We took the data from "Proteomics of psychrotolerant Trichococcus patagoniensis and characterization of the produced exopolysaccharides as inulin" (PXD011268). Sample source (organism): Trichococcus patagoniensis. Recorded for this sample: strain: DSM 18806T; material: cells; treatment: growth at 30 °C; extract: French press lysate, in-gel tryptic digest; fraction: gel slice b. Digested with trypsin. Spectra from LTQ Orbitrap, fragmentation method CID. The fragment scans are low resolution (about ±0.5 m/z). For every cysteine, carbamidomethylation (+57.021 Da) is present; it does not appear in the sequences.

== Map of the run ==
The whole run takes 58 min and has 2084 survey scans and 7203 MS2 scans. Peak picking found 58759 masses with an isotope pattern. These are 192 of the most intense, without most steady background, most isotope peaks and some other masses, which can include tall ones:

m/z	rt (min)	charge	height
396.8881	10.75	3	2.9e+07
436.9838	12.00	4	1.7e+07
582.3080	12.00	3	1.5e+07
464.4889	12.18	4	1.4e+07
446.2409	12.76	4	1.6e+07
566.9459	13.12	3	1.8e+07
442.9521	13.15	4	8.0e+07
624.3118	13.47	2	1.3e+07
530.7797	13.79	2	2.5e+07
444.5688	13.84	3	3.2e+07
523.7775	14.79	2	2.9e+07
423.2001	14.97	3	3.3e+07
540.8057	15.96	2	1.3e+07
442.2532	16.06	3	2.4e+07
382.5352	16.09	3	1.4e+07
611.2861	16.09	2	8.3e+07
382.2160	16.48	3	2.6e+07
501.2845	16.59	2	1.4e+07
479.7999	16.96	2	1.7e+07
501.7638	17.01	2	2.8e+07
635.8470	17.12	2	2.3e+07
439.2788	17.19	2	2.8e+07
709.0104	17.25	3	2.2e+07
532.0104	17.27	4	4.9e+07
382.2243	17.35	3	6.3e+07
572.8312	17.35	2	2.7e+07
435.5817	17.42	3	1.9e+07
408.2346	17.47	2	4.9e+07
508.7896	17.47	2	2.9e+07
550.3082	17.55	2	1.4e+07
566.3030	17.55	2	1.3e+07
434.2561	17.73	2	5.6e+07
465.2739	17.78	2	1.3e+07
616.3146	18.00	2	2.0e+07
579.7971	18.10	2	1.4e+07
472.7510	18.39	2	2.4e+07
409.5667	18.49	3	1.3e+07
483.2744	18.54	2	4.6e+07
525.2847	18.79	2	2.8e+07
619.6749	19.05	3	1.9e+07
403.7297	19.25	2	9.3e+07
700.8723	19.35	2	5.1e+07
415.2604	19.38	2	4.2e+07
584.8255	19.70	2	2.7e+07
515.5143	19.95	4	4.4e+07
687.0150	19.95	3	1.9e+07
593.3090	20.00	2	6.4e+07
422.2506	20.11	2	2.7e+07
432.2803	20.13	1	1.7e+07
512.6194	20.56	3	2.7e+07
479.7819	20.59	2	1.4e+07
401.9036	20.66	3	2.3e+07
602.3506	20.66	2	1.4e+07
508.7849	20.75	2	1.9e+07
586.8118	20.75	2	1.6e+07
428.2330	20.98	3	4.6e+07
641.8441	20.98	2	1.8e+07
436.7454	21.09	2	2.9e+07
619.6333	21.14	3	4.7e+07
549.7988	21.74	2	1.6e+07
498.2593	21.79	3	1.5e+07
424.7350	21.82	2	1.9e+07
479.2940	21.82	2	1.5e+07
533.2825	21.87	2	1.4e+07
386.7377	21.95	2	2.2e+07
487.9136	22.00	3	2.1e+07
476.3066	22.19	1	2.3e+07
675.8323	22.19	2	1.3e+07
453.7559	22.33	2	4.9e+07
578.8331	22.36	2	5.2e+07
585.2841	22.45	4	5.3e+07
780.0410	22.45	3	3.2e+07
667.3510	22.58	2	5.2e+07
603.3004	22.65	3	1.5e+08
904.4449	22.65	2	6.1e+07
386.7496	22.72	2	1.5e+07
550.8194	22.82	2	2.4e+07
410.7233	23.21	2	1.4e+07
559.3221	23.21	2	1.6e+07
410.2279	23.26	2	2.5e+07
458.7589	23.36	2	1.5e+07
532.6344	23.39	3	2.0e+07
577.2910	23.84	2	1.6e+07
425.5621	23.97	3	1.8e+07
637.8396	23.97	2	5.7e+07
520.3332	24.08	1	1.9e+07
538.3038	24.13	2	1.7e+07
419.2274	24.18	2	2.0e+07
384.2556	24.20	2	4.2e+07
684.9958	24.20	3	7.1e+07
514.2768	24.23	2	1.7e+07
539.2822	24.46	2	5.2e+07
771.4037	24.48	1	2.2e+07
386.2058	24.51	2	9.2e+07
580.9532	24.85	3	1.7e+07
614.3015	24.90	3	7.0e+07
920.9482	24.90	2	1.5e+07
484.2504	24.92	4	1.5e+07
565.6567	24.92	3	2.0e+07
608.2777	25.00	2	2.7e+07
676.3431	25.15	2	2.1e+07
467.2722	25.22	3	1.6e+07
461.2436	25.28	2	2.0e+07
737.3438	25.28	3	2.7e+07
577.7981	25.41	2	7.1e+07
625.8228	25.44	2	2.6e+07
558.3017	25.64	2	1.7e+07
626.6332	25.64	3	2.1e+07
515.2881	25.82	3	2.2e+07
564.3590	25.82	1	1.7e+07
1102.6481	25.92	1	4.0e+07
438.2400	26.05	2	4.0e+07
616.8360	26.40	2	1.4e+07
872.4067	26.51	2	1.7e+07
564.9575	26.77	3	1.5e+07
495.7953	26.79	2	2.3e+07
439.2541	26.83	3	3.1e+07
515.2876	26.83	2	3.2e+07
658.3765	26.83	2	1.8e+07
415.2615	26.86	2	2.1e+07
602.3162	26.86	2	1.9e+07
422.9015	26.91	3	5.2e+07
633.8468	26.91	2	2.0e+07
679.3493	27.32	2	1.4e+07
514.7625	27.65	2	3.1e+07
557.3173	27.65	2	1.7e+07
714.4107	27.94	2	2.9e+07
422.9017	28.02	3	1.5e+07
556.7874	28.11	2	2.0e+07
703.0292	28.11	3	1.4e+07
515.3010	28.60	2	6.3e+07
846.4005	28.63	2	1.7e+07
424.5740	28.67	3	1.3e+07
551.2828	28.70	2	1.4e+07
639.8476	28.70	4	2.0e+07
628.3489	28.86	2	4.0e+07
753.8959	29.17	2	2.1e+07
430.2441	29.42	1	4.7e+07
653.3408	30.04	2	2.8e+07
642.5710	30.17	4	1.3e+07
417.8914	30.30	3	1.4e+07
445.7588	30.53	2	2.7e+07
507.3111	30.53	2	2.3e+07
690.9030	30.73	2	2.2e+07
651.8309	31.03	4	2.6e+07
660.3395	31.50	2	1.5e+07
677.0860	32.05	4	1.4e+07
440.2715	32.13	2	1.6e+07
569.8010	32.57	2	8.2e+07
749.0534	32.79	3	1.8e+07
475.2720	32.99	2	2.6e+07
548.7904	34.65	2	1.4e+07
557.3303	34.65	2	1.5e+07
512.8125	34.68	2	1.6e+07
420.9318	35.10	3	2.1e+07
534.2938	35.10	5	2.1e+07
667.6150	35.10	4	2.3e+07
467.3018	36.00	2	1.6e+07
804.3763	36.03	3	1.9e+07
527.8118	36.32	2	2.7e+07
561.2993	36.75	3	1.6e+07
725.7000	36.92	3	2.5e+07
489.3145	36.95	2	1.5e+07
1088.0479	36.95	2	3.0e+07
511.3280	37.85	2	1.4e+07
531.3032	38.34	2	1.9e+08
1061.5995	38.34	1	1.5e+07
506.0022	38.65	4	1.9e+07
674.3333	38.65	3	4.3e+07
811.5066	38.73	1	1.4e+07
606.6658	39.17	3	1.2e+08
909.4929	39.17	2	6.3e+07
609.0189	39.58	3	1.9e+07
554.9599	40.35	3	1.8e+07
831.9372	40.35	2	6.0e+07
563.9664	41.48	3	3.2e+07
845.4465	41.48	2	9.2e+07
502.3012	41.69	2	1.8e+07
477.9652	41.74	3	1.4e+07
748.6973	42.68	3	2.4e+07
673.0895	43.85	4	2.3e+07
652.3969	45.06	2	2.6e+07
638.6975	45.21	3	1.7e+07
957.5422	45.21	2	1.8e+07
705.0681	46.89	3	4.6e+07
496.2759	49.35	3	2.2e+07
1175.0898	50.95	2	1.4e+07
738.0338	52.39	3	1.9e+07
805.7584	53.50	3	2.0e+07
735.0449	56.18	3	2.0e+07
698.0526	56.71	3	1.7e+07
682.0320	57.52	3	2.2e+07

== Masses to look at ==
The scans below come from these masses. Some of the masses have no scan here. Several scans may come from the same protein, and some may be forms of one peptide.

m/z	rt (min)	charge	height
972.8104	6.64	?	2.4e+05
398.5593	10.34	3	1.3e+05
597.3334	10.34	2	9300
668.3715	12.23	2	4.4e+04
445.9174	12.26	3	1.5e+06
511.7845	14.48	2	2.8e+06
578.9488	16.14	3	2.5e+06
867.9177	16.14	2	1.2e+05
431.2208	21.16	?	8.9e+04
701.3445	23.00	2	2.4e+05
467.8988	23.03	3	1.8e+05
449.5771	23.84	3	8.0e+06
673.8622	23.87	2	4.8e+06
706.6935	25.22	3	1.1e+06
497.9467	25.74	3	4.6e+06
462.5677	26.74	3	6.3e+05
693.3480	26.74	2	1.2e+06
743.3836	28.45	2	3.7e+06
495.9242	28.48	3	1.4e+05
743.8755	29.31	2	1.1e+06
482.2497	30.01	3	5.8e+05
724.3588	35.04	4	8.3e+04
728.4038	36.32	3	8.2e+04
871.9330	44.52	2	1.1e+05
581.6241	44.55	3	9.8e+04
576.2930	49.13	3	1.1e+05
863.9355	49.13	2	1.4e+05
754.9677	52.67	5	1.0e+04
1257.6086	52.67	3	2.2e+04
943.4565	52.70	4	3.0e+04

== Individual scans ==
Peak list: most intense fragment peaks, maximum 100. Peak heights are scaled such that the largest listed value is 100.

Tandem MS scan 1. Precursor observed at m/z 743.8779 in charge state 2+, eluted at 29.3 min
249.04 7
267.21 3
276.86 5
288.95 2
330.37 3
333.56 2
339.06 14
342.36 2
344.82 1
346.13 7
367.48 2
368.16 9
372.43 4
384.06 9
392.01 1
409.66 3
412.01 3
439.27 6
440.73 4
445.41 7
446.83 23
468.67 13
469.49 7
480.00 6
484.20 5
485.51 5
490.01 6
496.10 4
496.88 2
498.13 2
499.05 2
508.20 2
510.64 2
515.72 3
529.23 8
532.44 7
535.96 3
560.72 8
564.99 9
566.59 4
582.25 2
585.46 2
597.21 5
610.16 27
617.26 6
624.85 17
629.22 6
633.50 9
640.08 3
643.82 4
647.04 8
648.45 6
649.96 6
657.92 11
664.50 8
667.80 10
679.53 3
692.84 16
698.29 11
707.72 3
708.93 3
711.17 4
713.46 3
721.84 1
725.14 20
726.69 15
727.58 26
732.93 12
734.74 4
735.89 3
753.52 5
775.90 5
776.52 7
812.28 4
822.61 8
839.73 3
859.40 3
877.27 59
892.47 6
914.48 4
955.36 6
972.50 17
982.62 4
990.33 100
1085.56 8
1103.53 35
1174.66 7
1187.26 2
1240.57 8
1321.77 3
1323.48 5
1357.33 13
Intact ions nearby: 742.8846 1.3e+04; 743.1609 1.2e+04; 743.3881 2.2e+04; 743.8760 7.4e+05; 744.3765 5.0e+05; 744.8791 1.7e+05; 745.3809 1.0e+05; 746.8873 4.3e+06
Peak labels: 384.06 [b3+] | 582.25 [a5+] | 610.16 [b5+] | 624.85 [y12-H2O++] | 629.22 [y7-H2O+] | 711.17 [b6+] | 734.74 [precursor-H2O++] | 812.28 [a7+] | 877.27 [y9+] | 955.36 [b8+] | 990.33 [y10+] | 1103.53 [y11+]
Proposed sequence: YGYILTEN(+0.98)GTGAVK [0.98]

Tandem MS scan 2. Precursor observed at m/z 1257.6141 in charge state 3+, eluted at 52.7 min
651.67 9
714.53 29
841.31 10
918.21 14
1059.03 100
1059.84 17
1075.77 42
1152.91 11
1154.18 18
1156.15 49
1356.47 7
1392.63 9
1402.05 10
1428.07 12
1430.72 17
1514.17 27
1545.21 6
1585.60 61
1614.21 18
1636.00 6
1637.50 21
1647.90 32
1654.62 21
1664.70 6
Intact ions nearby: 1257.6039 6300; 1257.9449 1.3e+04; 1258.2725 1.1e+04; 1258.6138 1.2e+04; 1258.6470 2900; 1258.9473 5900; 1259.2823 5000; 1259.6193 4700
Peak labels: 714.53 [b7+] | 1059.03 [y19++] | 1392.63 [y24++] | 1402.05 [y13+] | 1428.07 [y25++] | 1585.60 [y28++] | 1614.21 [y29++] | 1664.70 [y30++]
Proposed sequence: VITETGLTTADEM(+15.99)LYPENLDFVDDLVSYHAVGAR [0.90]

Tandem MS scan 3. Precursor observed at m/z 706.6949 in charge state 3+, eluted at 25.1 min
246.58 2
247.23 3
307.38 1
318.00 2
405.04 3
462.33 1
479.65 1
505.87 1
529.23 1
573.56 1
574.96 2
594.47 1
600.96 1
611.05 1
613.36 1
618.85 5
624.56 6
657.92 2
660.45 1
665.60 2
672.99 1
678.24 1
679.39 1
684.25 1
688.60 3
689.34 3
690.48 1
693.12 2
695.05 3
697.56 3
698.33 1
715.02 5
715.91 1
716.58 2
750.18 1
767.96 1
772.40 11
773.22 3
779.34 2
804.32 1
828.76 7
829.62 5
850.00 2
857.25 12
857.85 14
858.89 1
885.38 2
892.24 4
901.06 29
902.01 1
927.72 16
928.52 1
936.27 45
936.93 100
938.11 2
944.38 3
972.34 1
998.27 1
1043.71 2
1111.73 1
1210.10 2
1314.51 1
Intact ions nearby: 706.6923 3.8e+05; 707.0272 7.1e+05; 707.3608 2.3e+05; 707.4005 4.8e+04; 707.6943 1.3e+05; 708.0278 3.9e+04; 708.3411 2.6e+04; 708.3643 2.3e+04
Peak labels: 247.23 [b2+] | 318.00 [b3+] | 405.04 [b4+] | 574.96 [b6+] | 624.56 [y19+++] | 657.92 [y13++] | 715.02 [y14++] | 772.40 [y15++] | 828.76 [y16++] | 857.85 [y17++] | 901.06 [y18++] | 927.72 [y19-H2O++ or y19-NH3++] | 936.93 [y19++]
Proposed sequence: FVASGIDNPAGMKNPTSGNLK [0.99]

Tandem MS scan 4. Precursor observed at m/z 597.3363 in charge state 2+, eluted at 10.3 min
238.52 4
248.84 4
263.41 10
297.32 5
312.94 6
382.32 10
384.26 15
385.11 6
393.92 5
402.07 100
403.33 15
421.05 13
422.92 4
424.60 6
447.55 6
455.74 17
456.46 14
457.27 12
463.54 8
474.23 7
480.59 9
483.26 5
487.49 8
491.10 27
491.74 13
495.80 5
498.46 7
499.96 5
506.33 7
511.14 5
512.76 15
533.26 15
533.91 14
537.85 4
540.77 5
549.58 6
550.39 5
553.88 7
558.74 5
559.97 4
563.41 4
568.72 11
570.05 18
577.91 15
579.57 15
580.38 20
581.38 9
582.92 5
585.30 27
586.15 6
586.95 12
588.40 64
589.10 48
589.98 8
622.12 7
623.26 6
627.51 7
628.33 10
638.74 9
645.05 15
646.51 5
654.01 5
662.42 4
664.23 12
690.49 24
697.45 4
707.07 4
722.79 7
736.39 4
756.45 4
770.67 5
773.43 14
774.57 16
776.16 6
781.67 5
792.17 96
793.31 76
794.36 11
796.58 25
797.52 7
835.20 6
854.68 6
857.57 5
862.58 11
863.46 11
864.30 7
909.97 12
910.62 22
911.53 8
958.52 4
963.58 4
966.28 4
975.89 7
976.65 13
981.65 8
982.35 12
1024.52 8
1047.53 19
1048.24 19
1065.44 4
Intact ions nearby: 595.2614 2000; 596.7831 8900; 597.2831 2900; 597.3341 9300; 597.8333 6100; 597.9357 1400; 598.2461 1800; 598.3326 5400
Peak labels: 402.07 [y4+] | 421.05 [b4+] | 455.74 [y8++] | 568.72 [y10++] | 588.40 [precursor-H2O++] | 589.10 [precursor-NH3++] | 645.05 [y6+] | 773.43 [y7+] | 792.17 [b7+] | 910.62 [y8+] | 911.53 [y8+ isotope] | 1047.53 [b10+]
Proposed sequence: GLLHKQDPTGK [0.99]

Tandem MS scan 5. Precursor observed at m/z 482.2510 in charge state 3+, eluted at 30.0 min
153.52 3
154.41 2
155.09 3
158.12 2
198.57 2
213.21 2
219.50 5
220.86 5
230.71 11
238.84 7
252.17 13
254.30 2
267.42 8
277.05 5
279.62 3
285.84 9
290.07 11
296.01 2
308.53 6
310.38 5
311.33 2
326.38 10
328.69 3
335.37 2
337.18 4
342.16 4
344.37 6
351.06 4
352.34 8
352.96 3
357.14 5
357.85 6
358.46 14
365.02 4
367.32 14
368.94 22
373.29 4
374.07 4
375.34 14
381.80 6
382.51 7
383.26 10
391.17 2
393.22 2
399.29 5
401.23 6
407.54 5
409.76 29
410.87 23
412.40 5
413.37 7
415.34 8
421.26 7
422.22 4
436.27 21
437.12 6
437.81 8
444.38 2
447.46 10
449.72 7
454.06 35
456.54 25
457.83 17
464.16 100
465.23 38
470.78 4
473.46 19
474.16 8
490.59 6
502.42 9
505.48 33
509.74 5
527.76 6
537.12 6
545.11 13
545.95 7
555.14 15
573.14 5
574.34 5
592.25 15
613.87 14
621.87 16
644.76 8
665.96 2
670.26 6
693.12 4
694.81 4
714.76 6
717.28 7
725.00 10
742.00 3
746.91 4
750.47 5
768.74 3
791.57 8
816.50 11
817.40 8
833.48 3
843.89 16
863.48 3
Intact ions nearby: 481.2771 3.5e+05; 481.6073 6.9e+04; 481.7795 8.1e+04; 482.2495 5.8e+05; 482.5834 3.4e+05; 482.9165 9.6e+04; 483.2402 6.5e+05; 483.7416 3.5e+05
Peak labels: no ion series assigned
Proposed sequence: unidentified

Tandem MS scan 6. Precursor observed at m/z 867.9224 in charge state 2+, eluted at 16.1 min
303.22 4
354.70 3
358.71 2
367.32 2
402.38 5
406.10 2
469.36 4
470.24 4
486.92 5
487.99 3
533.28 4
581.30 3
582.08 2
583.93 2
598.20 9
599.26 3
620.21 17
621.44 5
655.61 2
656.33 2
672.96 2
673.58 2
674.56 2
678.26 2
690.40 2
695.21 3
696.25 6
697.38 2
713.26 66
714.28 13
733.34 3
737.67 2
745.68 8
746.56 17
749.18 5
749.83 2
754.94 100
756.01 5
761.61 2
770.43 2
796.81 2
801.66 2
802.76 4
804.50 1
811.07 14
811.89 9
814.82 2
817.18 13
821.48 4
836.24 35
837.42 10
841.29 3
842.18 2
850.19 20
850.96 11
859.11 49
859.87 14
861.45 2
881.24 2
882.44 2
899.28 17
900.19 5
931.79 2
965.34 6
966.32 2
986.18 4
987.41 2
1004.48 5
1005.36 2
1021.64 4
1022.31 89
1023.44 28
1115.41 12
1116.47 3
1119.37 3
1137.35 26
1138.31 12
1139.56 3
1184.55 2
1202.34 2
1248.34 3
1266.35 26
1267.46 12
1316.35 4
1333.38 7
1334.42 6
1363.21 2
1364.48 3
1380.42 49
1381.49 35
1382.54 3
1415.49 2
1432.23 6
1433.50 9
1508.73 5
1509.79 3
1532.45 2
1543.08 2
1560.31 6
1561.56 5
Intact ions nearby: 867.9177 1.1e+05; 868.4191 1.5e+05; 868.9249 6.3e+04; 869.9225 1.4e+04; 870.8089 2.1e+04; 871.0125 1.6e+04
Peak labels: 533.28 [y4+] | 581.30 [b5-NH3+] | 598.20 [b5+] | 599.26 [b5+ isotope] | 620.21 [y5+] | 695.21 [b6-H2O+] | 696.25 [b6-NH3+] | 697.38 [b6-NH3+ isotope] | 713.26 [b6+] | 714.28 [b6+ isotope] | 745.68 [y13-H2O++] | 749.18 [y6+] | 754.94 [y13++] | 811.07 [y14++] | 836.24 [y7+] | 837.42 [y7+ isotope] | 859.11 [precursor-H2O++] | 899.28 [b8+] | 900.19 [b8+ isotope] | 965.34 [y8+] | 966.32 [y8+ isotope] | 1022.31 [y9+] | 1023.44 [y9+ isotope] | 1115.41 [b10+] | 1116.47 [b10+ isotope] | 1119.37 [y10-H2O+] | 1137.35 [y10+] | 1138.31 [y10+ isotope] | 1202.34 [b11+] | 1248.34 [y11-H2O+] | 1266.35 [y11+] | 1267.46 [y11+ isotope] | 1316.35 [b12-NH3+] | 1333.38 [b12+] | 1334.42 [b12+ isotope] | 1380.42 [y12+] | 1381.49 [y12+ isotope]
Proposed sequence: LLKNEDGESESMVQR [0.99]

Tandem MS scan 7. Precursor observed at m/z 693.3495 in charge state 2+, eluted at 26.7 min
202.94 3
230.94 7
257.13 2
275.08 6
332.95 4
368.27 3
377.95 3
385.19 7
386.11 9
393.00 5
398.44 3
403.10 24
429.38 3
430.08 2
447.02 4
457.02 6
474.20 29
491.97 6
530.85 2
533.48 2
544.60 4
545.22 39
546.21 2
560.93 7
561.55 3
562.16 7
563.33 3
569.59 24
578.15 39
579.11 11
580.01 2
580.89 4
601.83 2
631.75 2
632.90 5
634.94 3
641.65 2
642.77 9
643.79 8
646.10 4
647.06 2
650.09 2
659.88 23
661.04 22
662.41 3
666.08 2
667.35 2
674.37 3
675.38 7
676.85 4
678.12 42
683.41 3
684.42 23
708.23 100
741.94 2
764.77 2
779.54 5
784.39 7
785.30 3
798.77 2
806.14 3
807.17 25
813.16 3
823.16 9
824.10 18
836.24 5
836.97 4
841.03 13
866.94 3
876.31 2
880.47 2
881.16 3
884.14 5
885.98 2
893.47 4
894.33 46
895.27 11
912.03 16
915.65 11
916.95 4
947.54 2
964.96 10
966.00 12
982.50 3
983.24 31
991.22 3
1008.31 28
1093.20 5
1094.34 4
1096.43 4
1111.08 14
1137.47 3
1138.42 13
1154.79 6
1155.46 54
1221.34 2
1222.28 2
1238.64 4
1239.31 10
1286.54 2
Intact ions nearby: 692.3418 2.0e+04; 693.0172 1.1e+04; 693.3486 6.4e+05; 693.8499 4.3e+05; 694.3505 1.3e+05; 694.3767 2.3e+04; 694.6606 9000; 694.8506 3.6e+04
Peak labels: 202.94 [a2+] | 230.94 [b2+] | 275.08 [y2+] | 377.95 [b3+] | 386.11 [y3-NH3+] | 403.10 [y3+] | 457.02 [y4-NH3+] | 474.20 [y4+] | 491.97 [b4+] | 545.22 [y5+] | 546.21 [y5+ isotope] | 562.16 [b5-NH3+] | 563.33 [b5-NH3+ isotope] | 578.15 [y10++] | 678.12 [b6+] | 684.42 [precursor-H2O++] | 708.23 [y6+] | 807.17 [y7+] | 823.16 [b7-H2O+] | 824.10 [b7-NH3+] | 841.03 [b7+] | 876.31 [y8-H2O+] | 894.33 [y8+] | 912.03 [b8+] | 983.24 [b9+] | 991.22 [y9-NH3+] | 1008.31 [y9+] | 1137.47 [y10-H2O+] | 1138.42 [y10-NH3+] | 1155.46 [y10+] | 1221.34 [b11-H2O+] | 1239.31 [b11+]
Proposed sequence: VMFNSVYAAQQK [0.99]

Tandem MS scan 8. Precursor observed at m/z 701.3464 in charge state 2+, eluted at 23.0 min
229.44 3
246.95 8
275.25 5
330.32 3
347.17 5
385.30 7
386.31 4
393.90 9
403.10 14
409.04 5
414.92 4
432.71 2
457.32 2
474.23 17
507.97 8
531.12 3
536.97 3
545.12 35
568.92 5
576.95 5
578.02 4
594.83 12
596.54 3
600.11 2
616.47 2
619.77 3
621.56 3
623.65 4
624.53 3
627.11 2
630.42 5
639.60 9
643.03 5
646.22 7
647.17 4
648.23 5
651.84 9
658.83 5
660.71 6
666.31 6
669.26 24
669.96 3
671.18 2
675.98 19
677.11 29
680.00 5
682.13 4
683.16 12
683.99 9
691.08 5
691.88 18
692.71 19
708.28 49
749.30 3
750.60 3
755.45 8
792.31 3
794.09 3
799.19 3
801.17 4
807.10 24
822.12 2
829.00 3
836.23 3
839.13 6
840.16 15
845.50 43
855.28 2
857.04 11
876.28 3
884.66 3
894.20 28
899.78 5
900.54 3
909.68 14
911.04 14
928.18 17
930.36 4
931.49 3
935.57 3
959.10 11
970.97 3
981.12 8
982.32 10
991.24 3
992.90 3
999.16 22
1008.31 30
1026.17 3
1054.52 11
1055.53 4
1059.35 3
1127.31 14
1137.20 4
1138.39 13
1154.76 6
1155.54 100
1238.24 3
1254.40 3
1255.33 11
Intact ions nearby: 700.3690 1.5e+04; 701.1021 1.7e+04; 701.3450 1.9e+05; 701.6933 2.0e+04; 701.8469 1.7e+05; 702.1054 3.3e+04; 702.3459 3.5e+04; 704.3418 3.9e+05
Against scan 7, this peptide measures about 15.99 Da heavier. Shared peaks include scan 7's y3+, y4+, y5+, y6+, y7+, y8+, y9+ and y10+. Moved by the same mass: that scan's b2+ to 246.95, b3+ to 393.90, b4+ to 507.97, b7+ to 857.04, b8+ to 928.18.
Peak labels: 246.95 [b2+] | 393.90 [b3+] | 403.10 [y3+] | 474.23 [y4+] | 507.97 [b4+] | 545.12 [y5+] | 576.95 [b5-H2O+] | 594.83 [b5+] | 651.84 [y11++] | 675.98 [b6-H2O+] | 677.11 [b6-NH3+] | 708.28 [y6+] | 807.10 [y7+] | 839.13 [b7-H2O+] | 840.16 [b7-NH3+] | 857.04 [b7+] | 876.28 [y8-H2O+] | 894.20 [y8+] | 928.18 [b8+] | 982.32 [b9-NH3+] | 999.16 [b9+] | 1008.31 [y9+] | 1127.31 [b10+] | 1138.39 [y10-NH3+] | 1155.54 [y10+] | 1255.33 [b11+]
Proposed sequence: VM(+15.99)FNSVYAAQQK [0.99]

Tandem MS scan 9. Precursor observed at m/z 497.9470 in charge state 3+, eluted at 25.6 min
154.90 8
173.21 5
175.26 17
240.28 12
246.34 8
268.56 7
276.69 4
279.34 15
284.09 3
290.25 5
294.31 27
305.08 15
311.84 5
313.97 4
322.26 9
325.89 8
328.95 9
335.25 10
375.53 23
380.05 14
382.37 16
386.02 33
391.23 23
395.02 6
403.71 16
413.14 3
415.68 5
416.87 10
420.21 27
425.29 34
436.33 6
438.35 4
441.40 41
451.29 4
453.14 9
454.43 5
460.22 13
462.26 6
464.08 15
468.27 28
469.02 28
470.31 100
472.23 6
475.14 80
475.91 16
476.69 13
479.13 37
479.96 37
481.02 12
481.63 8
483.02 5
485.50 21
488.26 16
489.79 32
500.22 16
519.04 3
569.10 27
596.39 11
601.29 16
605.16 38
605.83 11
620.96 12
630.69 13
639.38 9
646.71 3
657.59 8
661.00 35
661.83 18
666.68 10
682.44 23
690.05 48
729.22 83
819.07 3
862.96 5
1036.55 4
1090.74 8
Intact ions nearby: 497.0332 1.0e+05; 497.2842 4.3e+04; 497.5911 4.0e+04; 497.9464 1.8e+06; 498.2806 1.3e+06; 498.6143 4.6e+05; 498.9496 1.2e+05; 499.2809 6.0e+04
Peak labels: 284.09 [b3+] | 305.08 [y3+] | 382.37 [y7++] | 403.71 [y11+++] | 413.14 [b4-H2O+] | 441.40 [y12+++] | 460.22 [a5+ or y13+++] | 470.31 [b5-H2O+] | 488.26 [b5+] | 601.29 [b6+] | 605.16 [y11++] | 690.05 [y13++] | 729.22 [b7+] | 1090.74 [b10+]
Proposed sequence: IGLM(+15.99)GIKPTYPSAK [0.98]

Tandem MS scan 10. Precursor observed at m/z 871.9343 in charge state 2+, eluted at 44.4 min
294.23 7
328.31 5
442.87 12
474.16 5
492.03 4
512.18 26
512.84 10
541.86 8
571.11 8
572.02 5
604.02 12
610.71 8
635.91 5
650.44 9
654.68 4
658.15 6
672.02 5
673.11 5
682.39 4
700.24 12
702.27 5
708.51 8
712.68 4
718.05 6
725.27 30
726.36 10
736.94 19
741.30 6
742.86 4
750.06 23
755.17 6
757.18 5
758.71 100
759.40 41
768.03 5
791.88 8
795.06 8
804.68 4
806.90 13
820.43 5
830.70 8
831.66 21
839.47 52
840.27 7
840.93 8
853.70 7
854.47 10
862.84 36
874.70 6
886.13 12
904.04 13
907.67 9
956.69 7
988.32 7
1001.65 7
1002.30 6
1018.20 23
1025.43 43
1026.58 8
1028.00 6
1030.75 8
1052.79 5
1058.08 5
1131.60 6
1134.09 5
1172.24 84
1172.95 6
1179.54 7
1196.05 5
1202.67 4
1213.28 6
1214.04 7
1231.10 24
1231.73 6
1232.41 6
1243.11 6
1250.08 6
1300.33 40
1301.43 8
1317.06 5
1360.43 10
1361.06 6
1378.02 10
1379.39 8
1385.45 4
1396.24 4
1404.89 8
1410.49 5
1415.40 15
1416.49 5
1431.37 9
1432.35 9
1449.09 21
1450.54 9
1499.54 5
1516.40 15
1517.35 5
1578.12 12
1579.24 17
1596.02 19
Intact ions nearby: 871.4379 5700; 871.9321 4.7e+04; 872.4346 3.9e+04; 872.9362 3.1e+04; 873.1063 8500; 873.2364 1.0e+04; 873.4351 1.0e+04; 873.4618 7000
Peak labels: 442.87 [b4+] | 512.18 [y4+] | 571.11 [b6+] | 700.24 [b7-H2O+] | 718.05 [b7+] | 725.27 [y7+] | 726.36 [y7+ isotope] | 758.71 [y14++] | 839.47 [y8+] | 862.84 [precursor-H2O++] | 886.13 [b8-H2O+] | 904.04 [b8+] | 1018.20 [b9+] | 1025.43 [y9+] | 1026.58 [y9+ isotope] | 1058.08 [b10-NH3+] | 1172.24 [y10+] | 1213.28 [b12-H2O+] | 1231.10 [b12+] | 1300.33 [y12+] | 1301.43 [y12+ isotope] | 1360.43 [b13-H2O+] | 1415.40 [y13+] | 1416.49 [y13+ isotope] | 1431.37 [b14-H2O+] | 1432.35 [b14-H2O+ isotope] | 1516.40 [y14+] | 1517.35 [y14+ isotope]
Proposed sequence: LITDGAM(+15.99)WNGGVFAFK [0.99]

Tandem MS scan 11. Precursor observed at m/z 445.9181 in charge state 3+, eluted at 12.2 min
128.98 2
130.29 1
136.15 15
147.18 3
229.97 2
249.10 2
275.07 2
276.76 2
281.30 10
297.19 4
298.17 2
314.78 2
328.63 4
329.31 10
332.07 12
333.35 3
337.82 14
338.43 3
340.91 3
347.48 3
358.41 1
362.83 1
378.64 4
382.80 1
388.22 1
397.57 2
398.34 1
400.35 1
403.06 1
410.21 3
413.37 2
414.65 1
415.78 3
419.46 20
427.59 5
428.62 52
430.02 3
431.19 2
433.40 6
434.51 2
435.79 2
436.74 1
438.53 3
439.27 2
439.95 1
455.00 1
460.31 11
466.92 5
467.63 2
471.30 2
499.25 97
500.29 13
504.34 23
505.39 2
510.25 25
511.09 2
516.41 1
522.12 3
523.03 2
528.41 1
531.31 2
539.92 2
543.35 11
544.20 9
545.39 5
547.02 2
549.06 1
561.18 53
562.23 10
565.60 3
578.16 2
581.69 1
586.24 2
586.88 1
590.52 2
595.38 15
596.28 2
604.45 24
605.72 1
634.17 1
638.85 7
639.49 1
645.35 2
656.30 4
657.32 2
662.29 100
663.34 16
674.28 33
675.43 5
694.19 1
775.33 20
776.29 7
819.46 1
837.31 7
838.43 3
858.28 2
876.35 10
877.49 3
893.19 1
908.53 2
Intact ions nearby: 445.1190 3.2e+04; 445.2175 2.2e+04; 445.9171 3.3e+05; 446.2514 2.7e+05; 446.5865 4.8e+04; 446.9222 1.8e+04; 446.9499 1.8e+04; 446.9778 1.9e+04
Peak labels: 136.15 [Imm-Y] | 147.18 [y1+] | 281.30 [y5++] | 332.07 [y3+] | 337.82 [y6++] | 419.46 [y7++] | 460.31 [y4+] | 499.25 [b5+] | 500.29 [b5+ isotope] | 504.34 [y9++] | 531.31 [b10++] | 543.35 [y5-H2O+] | 561.18 [y5+] | 562.23 [y5+ isotope] | 595.38 [b11++] | 662.29 [b6+] | 663.34 [b6+ isotope] | 674.28 [y6+] | 675.43 [y6+ isotope] | 775.33 [b7+] | 776.29 [b7+ isotope] | 837.31 [y7+] | 838.43 [y7+ isotope] | 876.35 [b8+] | 877.49 [b8+ isotope]
Proposed sequence: RGDVAYITKGQK [0.99]

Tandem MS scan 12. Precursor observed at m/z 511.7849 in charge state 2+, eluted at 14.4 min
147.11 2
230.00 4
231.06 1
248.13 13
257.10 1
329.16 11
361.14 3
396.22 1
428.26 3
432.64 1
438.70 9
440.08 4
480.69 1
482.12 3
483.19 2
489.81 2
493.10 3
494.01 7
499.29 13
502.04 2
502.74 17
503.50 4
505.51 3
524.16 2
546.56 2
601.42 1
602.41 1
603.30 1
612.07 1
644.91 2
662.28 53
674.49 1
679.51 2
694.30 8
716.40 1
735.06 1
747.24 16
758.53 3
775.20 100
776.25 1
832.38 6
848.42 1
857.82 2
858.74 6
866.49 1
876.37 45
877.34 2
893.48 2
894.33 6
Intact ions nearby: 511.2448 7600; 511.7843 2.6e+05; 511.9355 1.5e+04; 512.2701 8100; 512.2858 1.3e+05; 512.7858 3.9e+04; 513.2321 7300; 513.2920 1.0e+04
Compared with scan 11, the neutral mass is about 313.18 Da lighter. Shared peaks include scan 11's b5+, b6+, b7+ and b8+. Shifted by that mass, divided by the ion's charge: scan 11's b11++ to 438.70 (b8++ here), y5+ to 248.13 (y2+ here), y6+ to 361.14 (y3+ here), y7+ to 524.16 (y4+ here).
Peak labels: 230.00 [y2-H2O+] | 248.13 [y2+] | 329.16 [b3+] | 361.14 [y3+] | 428.26 [b4+] | 438.70 [b8++] | 482.12 [b5-NH3+] | 499.29 [b5+] | 502.74 [precursor-H2O++] | 524.16 [y4+] | 662.28 [b6+] | 694.30 [y6+] | 747.24 [a7+] | 758.53 [b7-NH3+] | 775.20 [b7+] | 776.25 [b7+ isotope] | 876.37 [b8+] | 877.34 [b8+ isotope]
Proposed sequence: RGDVAYITK [0.99]

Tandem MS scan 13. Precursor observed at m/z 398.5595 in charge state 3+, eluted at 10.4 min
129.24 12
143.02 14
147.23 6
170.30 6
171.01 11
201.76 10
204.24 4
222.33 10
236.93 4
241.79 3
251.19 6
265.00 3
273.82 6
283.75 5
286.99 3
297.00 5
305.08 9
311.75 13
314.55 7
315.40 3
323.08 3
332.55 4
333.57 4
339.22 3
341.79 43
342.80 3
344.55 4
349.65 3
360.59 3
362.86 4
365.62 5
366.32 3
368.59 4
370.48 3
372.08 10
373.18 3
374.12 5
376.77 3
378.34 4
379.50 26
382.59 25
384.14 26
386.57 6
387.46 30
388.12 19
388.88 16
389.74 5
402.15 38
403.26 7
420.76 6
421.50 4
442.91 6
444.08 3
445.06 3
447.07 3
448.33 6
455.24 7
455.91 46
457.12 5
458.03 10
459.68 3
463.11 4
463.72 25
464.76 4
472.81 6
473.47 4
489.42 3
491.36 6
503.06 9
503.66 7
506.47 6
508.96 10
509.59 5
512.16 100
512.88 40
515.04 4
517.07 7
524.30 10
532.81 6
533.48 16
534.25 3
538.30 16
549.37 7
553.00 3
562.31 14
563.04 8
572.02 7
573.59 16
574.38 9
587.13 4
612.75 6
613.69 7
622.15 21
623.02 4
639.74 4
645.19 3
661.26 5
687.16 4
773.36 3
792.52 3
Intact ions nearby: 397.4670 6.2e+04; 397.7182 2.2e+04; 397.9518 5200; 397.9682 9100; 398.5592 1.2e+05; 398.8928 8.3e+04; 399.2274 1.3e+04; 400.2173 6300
The same neutral mass as scan 4, in a different charge state and at about the same time. Recurring here: scan 4's b7+, y4+, y7+ and y8++.
Peak labels: 143.02 [a2+] | 171.01 [b2+] | 201.76 [y4++] | 305.08 [y3+] | 341.79 [y9+++] | 384.14 [y4-H2O+] | 387.46 [y7++] | 402.15 [y4+] | 455.91 [y8++] | 512.16 [y9++] | 524.30 [b10++] | 549.37 [b5+] | 773.36 [y7+] | 792.52 [b7+]
Proposed sequence: GLLHKQDPTGK [0.99]

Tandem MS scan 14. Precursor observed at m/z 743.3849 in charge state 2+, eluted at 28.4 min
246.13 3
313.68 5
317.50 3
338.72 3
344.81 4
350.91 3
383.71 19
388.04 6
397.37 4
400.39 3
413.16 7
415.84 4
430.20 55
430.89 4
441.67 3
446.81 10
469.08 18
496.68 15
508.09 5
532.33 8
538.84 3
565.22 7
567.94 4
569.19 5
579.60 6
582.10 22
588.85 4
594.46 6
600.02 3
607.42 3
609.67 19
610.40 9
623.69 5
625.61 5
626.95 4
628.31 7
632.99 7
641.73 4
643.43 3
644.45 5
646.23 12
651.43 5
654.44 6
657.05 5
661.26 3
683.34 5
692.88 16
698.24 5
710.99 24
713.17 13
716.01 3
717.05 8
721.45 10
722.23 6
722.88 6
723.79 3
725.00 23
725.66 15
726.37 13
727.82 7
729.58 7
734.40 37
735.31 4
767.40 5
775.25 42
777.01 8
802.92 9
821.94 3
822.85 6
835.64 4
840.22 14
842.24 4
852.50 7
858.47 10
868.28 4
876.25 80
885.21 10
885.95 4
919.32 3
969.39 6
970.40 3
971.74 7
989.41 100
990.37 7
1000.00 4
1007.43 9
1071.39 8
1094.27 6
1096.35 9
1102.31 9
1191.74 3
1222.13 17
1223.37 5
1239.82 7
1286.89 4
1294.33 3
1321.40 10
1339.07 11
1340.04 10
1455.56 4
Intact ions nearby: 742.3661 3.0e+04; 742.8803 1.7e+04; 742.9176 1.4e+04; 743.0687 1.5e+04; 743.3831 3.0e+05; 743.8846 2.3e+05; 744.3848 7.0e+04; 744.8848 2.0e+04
Peak labels: 246.13 [y2+] | 388.04 [y8++] | 469.08 [a4+] | 532.33 [y6+] | 582.10 [a5+] | 646.23 [y7+] | 734.40 [precursor-H2O++] | 775.25 [y8+] | 840.22 [b7+] | 876.25 [y9+] | 989.41 [y10+] | 990.37 [y10+ isotope] | 1094.27 [b10-H2O+] | 1102.31 [y11+] | 1321.40 [b13-H2O+]
Proposed sequence: YGYILTENGTGAVK [0.99]

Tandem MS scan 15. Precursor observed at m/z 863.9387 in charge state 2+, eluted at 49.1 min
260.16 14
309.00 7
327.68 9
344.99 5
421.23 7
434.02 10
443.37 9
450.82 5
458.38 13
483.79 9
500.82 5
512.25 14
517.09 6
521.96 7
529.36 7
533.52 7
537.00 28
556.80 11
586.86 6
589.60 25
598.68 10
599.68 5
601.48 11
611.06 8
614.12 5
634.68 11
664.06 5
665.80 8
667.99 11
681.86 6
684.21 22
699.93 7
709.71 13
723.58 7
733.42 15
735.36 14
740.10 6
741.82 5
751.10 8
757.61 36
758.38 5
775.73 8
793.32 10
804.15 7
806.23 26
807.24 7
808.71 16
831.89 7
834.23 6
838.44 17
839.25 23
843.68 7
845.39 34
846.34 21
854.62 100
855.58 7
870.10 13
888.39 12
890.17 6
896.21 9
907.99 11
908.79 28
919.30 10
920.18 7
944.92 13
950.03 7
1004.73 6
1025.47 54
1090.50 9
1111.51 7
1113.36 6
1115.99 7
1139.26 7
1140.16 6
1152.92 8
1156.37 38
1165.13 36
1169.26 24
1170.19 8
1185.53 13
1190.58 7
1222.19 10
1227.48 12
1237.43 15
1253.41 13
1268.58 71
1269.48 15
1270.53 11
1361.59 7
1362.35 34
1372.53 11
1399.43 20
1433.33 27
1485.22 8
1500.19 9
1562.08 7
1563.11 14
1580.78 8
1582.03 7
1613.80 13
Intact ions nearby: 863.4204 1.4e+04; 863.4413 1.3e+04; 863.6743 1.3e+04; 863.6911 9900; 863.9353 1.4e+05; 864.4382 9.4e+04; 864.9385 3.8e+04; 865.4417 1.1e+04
Relative to scan 10, this peptide measures about 15.99 Da lighter. The peaks in common include that scan's y4+, y8+ and y9+. Moved by the same mass: that scan's b8+ to 888.39, y10+ to 1156.37, y13+ to 1399.43.
Peak labels: 512.25 [y4+] | 611.06 [y5+] | 614.12 [y11++] | 667.99 [y6+] | 684.21 [b7-H2O+] | 839.25 [y8+] | 854.62 [precursor-H2O++] | 870.10 [b8-H2O+] | 888.39 [b8+] | 1025.47 [y9+] | 1139.26 [y10-NH3+] | 1156.37 [y10+] | 1227.48 [y11+] | 1362.35 [b13+] | 1399.43 [y13+] | 1433.33 [b14+] | 1580.78 [b15+] | 1613.80 [y15+]
Proposed sequence: LITDGAMWNGGVFAFK [0.99]

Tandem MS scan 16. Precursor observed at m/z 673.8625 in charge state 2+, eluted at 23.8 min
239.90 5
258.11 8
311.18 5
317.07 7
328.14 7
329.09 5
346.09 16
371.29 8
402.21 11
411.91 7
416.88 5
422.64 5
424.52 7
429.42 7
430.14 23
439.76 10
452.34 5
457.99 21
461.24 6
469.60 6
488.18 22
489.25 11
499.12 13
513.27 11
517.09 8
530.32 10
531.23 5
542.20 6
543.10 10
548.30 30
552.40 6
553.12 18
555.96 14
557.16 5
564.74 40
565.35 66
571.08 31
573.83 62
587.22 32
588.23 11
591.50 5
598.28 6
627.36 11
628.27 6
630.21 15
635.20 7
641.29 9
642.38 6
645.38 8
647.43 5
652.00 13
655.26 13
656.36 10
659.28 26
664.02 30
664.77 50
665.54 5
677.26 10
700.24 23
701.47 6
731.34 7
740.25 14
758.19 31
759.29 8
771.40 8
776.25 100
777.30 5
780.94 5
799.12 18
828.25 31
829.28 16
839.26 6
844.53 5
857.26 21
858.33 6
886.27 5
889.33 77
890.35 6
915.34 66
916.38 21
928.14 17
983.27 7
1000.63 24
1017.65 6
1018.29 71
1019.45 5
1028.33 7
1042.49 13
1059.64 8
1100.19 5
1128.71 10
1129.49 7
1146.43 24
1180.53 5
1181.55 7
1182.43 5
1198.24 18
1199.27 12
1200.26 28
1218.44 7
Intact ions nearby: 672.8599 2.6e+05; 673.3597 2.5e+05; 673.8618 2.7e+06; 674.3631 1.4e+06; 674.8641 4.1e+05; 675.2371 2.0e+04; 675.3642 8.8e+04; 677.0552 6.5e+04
Peak labels: 328.14 [y3-H2O+] | 346.09 [y3+] | 430.14 [a4+] | 457.99 [b4+] | 461.24 [y4+] | 543.10 [a5+] | 548.30 [y5+] | 553.12 [b5-H2O+] | 565.35 [b10++] | 571.08 [b5+] | 573.83 [y10++] | 630.21 [y11++] | 664.77 [precursor-H2O++] | 677.26 [y6+] | 776.25 [y7+] | 777.30 [y7+ isotope] | 799.12 [b7+] | 886.27 [b8+] | 889.33 [y8+] | 890.35 [y8+ isotope] | 983.27 [b9-H2O+] | 1018.29 [y9+] | 1019.45 [y9+ isotope] | 1146.43 [y10+] | 1200.26 [b11+]
Proposed sequence: SLQELVESDKAK [0.99]

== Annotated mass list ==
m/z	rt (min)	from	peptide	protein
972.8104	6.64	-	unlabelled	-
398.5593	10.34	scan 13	GLLHKQDPTGK	Phospho-2-dehydro-3-deoxyheptonate aldolase (A0A2T5IJ43)
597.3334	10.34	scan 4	GLLHKQDPTGK	Phospho-2-dehydro-3-deoxyheptonate aldolase (A0A2T5IJ43)
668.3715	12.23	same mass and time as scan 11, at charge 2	RGDVAYITKGQK	Mannose-1-phosphate guanylyltransferase (A0A2T5IQ47)
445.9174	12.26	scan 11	RGDVAYITKGQK	Mannose-1-phosphate guanylyltransferase (A0A2T5IQ47)
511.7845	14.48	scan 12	RGDVAYITK	Mannose-1-phosphate guanylyltransferase (A0A2T5IQ47)
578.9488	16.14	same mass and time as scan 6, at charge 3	LLKNEDGESESMVQR	Mannose-1-phosphate guanylyltransferase (A0A2T5IQ47)
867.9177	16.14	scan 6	LLKNEDGESESMVQR	Mannose-1-phosphate guanylyltransferase (A0A2T5IQ47)
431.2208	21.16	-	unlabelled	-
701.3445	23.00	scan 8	VM(+15.99)FNSVYAAQQK	Phospho-2-dehydro-3-deoxyheptonate aldolase (A0A2T5IJ43)
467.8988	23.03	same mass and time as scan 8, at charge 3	VM(+15.99)FNSVYAAQQK	Phospho-2-dehydro-3-deoxyheptonate aldolase (A0A2T5IJ43)
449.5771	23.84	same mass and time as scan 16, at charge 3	SLQELVESDKAK	Mannose-1-phosphate guanylyltransferase (A0A2T5IQ47)
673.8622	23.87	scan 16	SLQELVESDKAK	Mannose-1-phosphate guanylyltransferase (A0A2T5IQ47)
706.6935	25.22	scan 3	FVASGIDNPAGMKNPTSGNLK	Phospho-2-dehydro-3-deoxyheptonate aldolase (A0A2T5IJ43)
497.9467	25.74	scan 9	IGLM(+15.99)GIKPTYPSAK	Mannose-1-phosphate guanylyltransferase (A0A2T5IQ47)
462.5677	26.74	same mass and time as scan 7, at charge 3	VMFNSVYAAQQK	Phospho-2-dehydro-3-deoxyheptonate aldolase (A0A2T5IJ43)
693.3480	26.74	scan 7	VMFNSVYAAQQK	Phospho-2-dehydro-3-deoxyheptonate aldolase (A0A2T5IJ43)
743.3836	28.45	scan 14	YGYILTENGTGAVK	Mannose-1-phosphate guanylyltransferase (A0A2T5IQ47)
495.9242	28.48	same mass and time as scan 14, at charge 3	YGYILTENGTGAVK	Mannose-1-phosphate guanylyltransferase (A0A2T5IQ47)
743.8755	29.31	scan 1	YGYILTEN(+0.98)GTGAVK	Mannose-1-phosphate guanylyltransferase (A0A2T5IQ47)
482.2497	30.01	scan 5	unlabelled	-
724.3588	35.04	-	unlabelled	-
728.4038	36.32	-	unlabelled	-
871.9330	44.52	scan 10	LITDGAM(+15.99)WNGGVFAFK	Mannose-1-phosphate guanylyltransferase (A0A2T5IQ47)
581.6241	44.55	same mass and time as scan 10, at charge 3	LITDGAM(+15.99)WNGGVFAFK	Mannose-1-phosphate guanylyltransferase (A0A2T5IQ47)
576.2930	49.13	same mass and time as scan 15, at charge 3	LITDGAMWNGGVFAFK	Mannose-1-phosphate guanylyltransferase (A0A2T5IQ47)
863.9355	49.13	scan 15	LITDGAMWNGGVFAFK	Mannose-1-phosphate guanylyltransferase (A0A2T5IQ47)
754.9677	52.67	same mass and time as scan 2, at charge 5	VITETGLTTADEM(+15.99)LYPENLDFVDDLVSYHAVGAR	Phospho-2-dehydro-3-deoxyheptonate aldolase (A0A2T5IJ43)
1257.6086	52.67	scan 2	VITETGLTTADEM(+15.99)LYPENLDFVDDLVSYHAVGAR	Phospho-2-dehydro-3-deoxyheptonate aldolase (A0A2T5IJ43)
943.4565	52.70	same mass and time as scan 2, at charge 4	VITETGLTTADEM(+15.99)LYPENLDFVDDLVSYHAVGAR	Phospho-2-dehydro-3-deoxyheptonate aldolase (A0A2T5IJ43)

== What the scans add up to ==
- Scans 1, 6, 9, 10, 11, 12, 14, 15 and 16: 7 peptides of Mannose-1-phosphate guanylyltransferase (C8U37_10250, A0A2T5IQ47). These scans cover residues 29-43, 130-169, 183-198 and 398-409 of its 442 residues.
- Scans 2, 3, 4, 7, 8 and 13: 4 peptides of Phospho-2-dehydro-3-deoxyheptonate aldolase (C8U37_11281, A0A2T5IJ43). These scans cover residues 100-110, 127-160 and 169-201 of its 342 residues.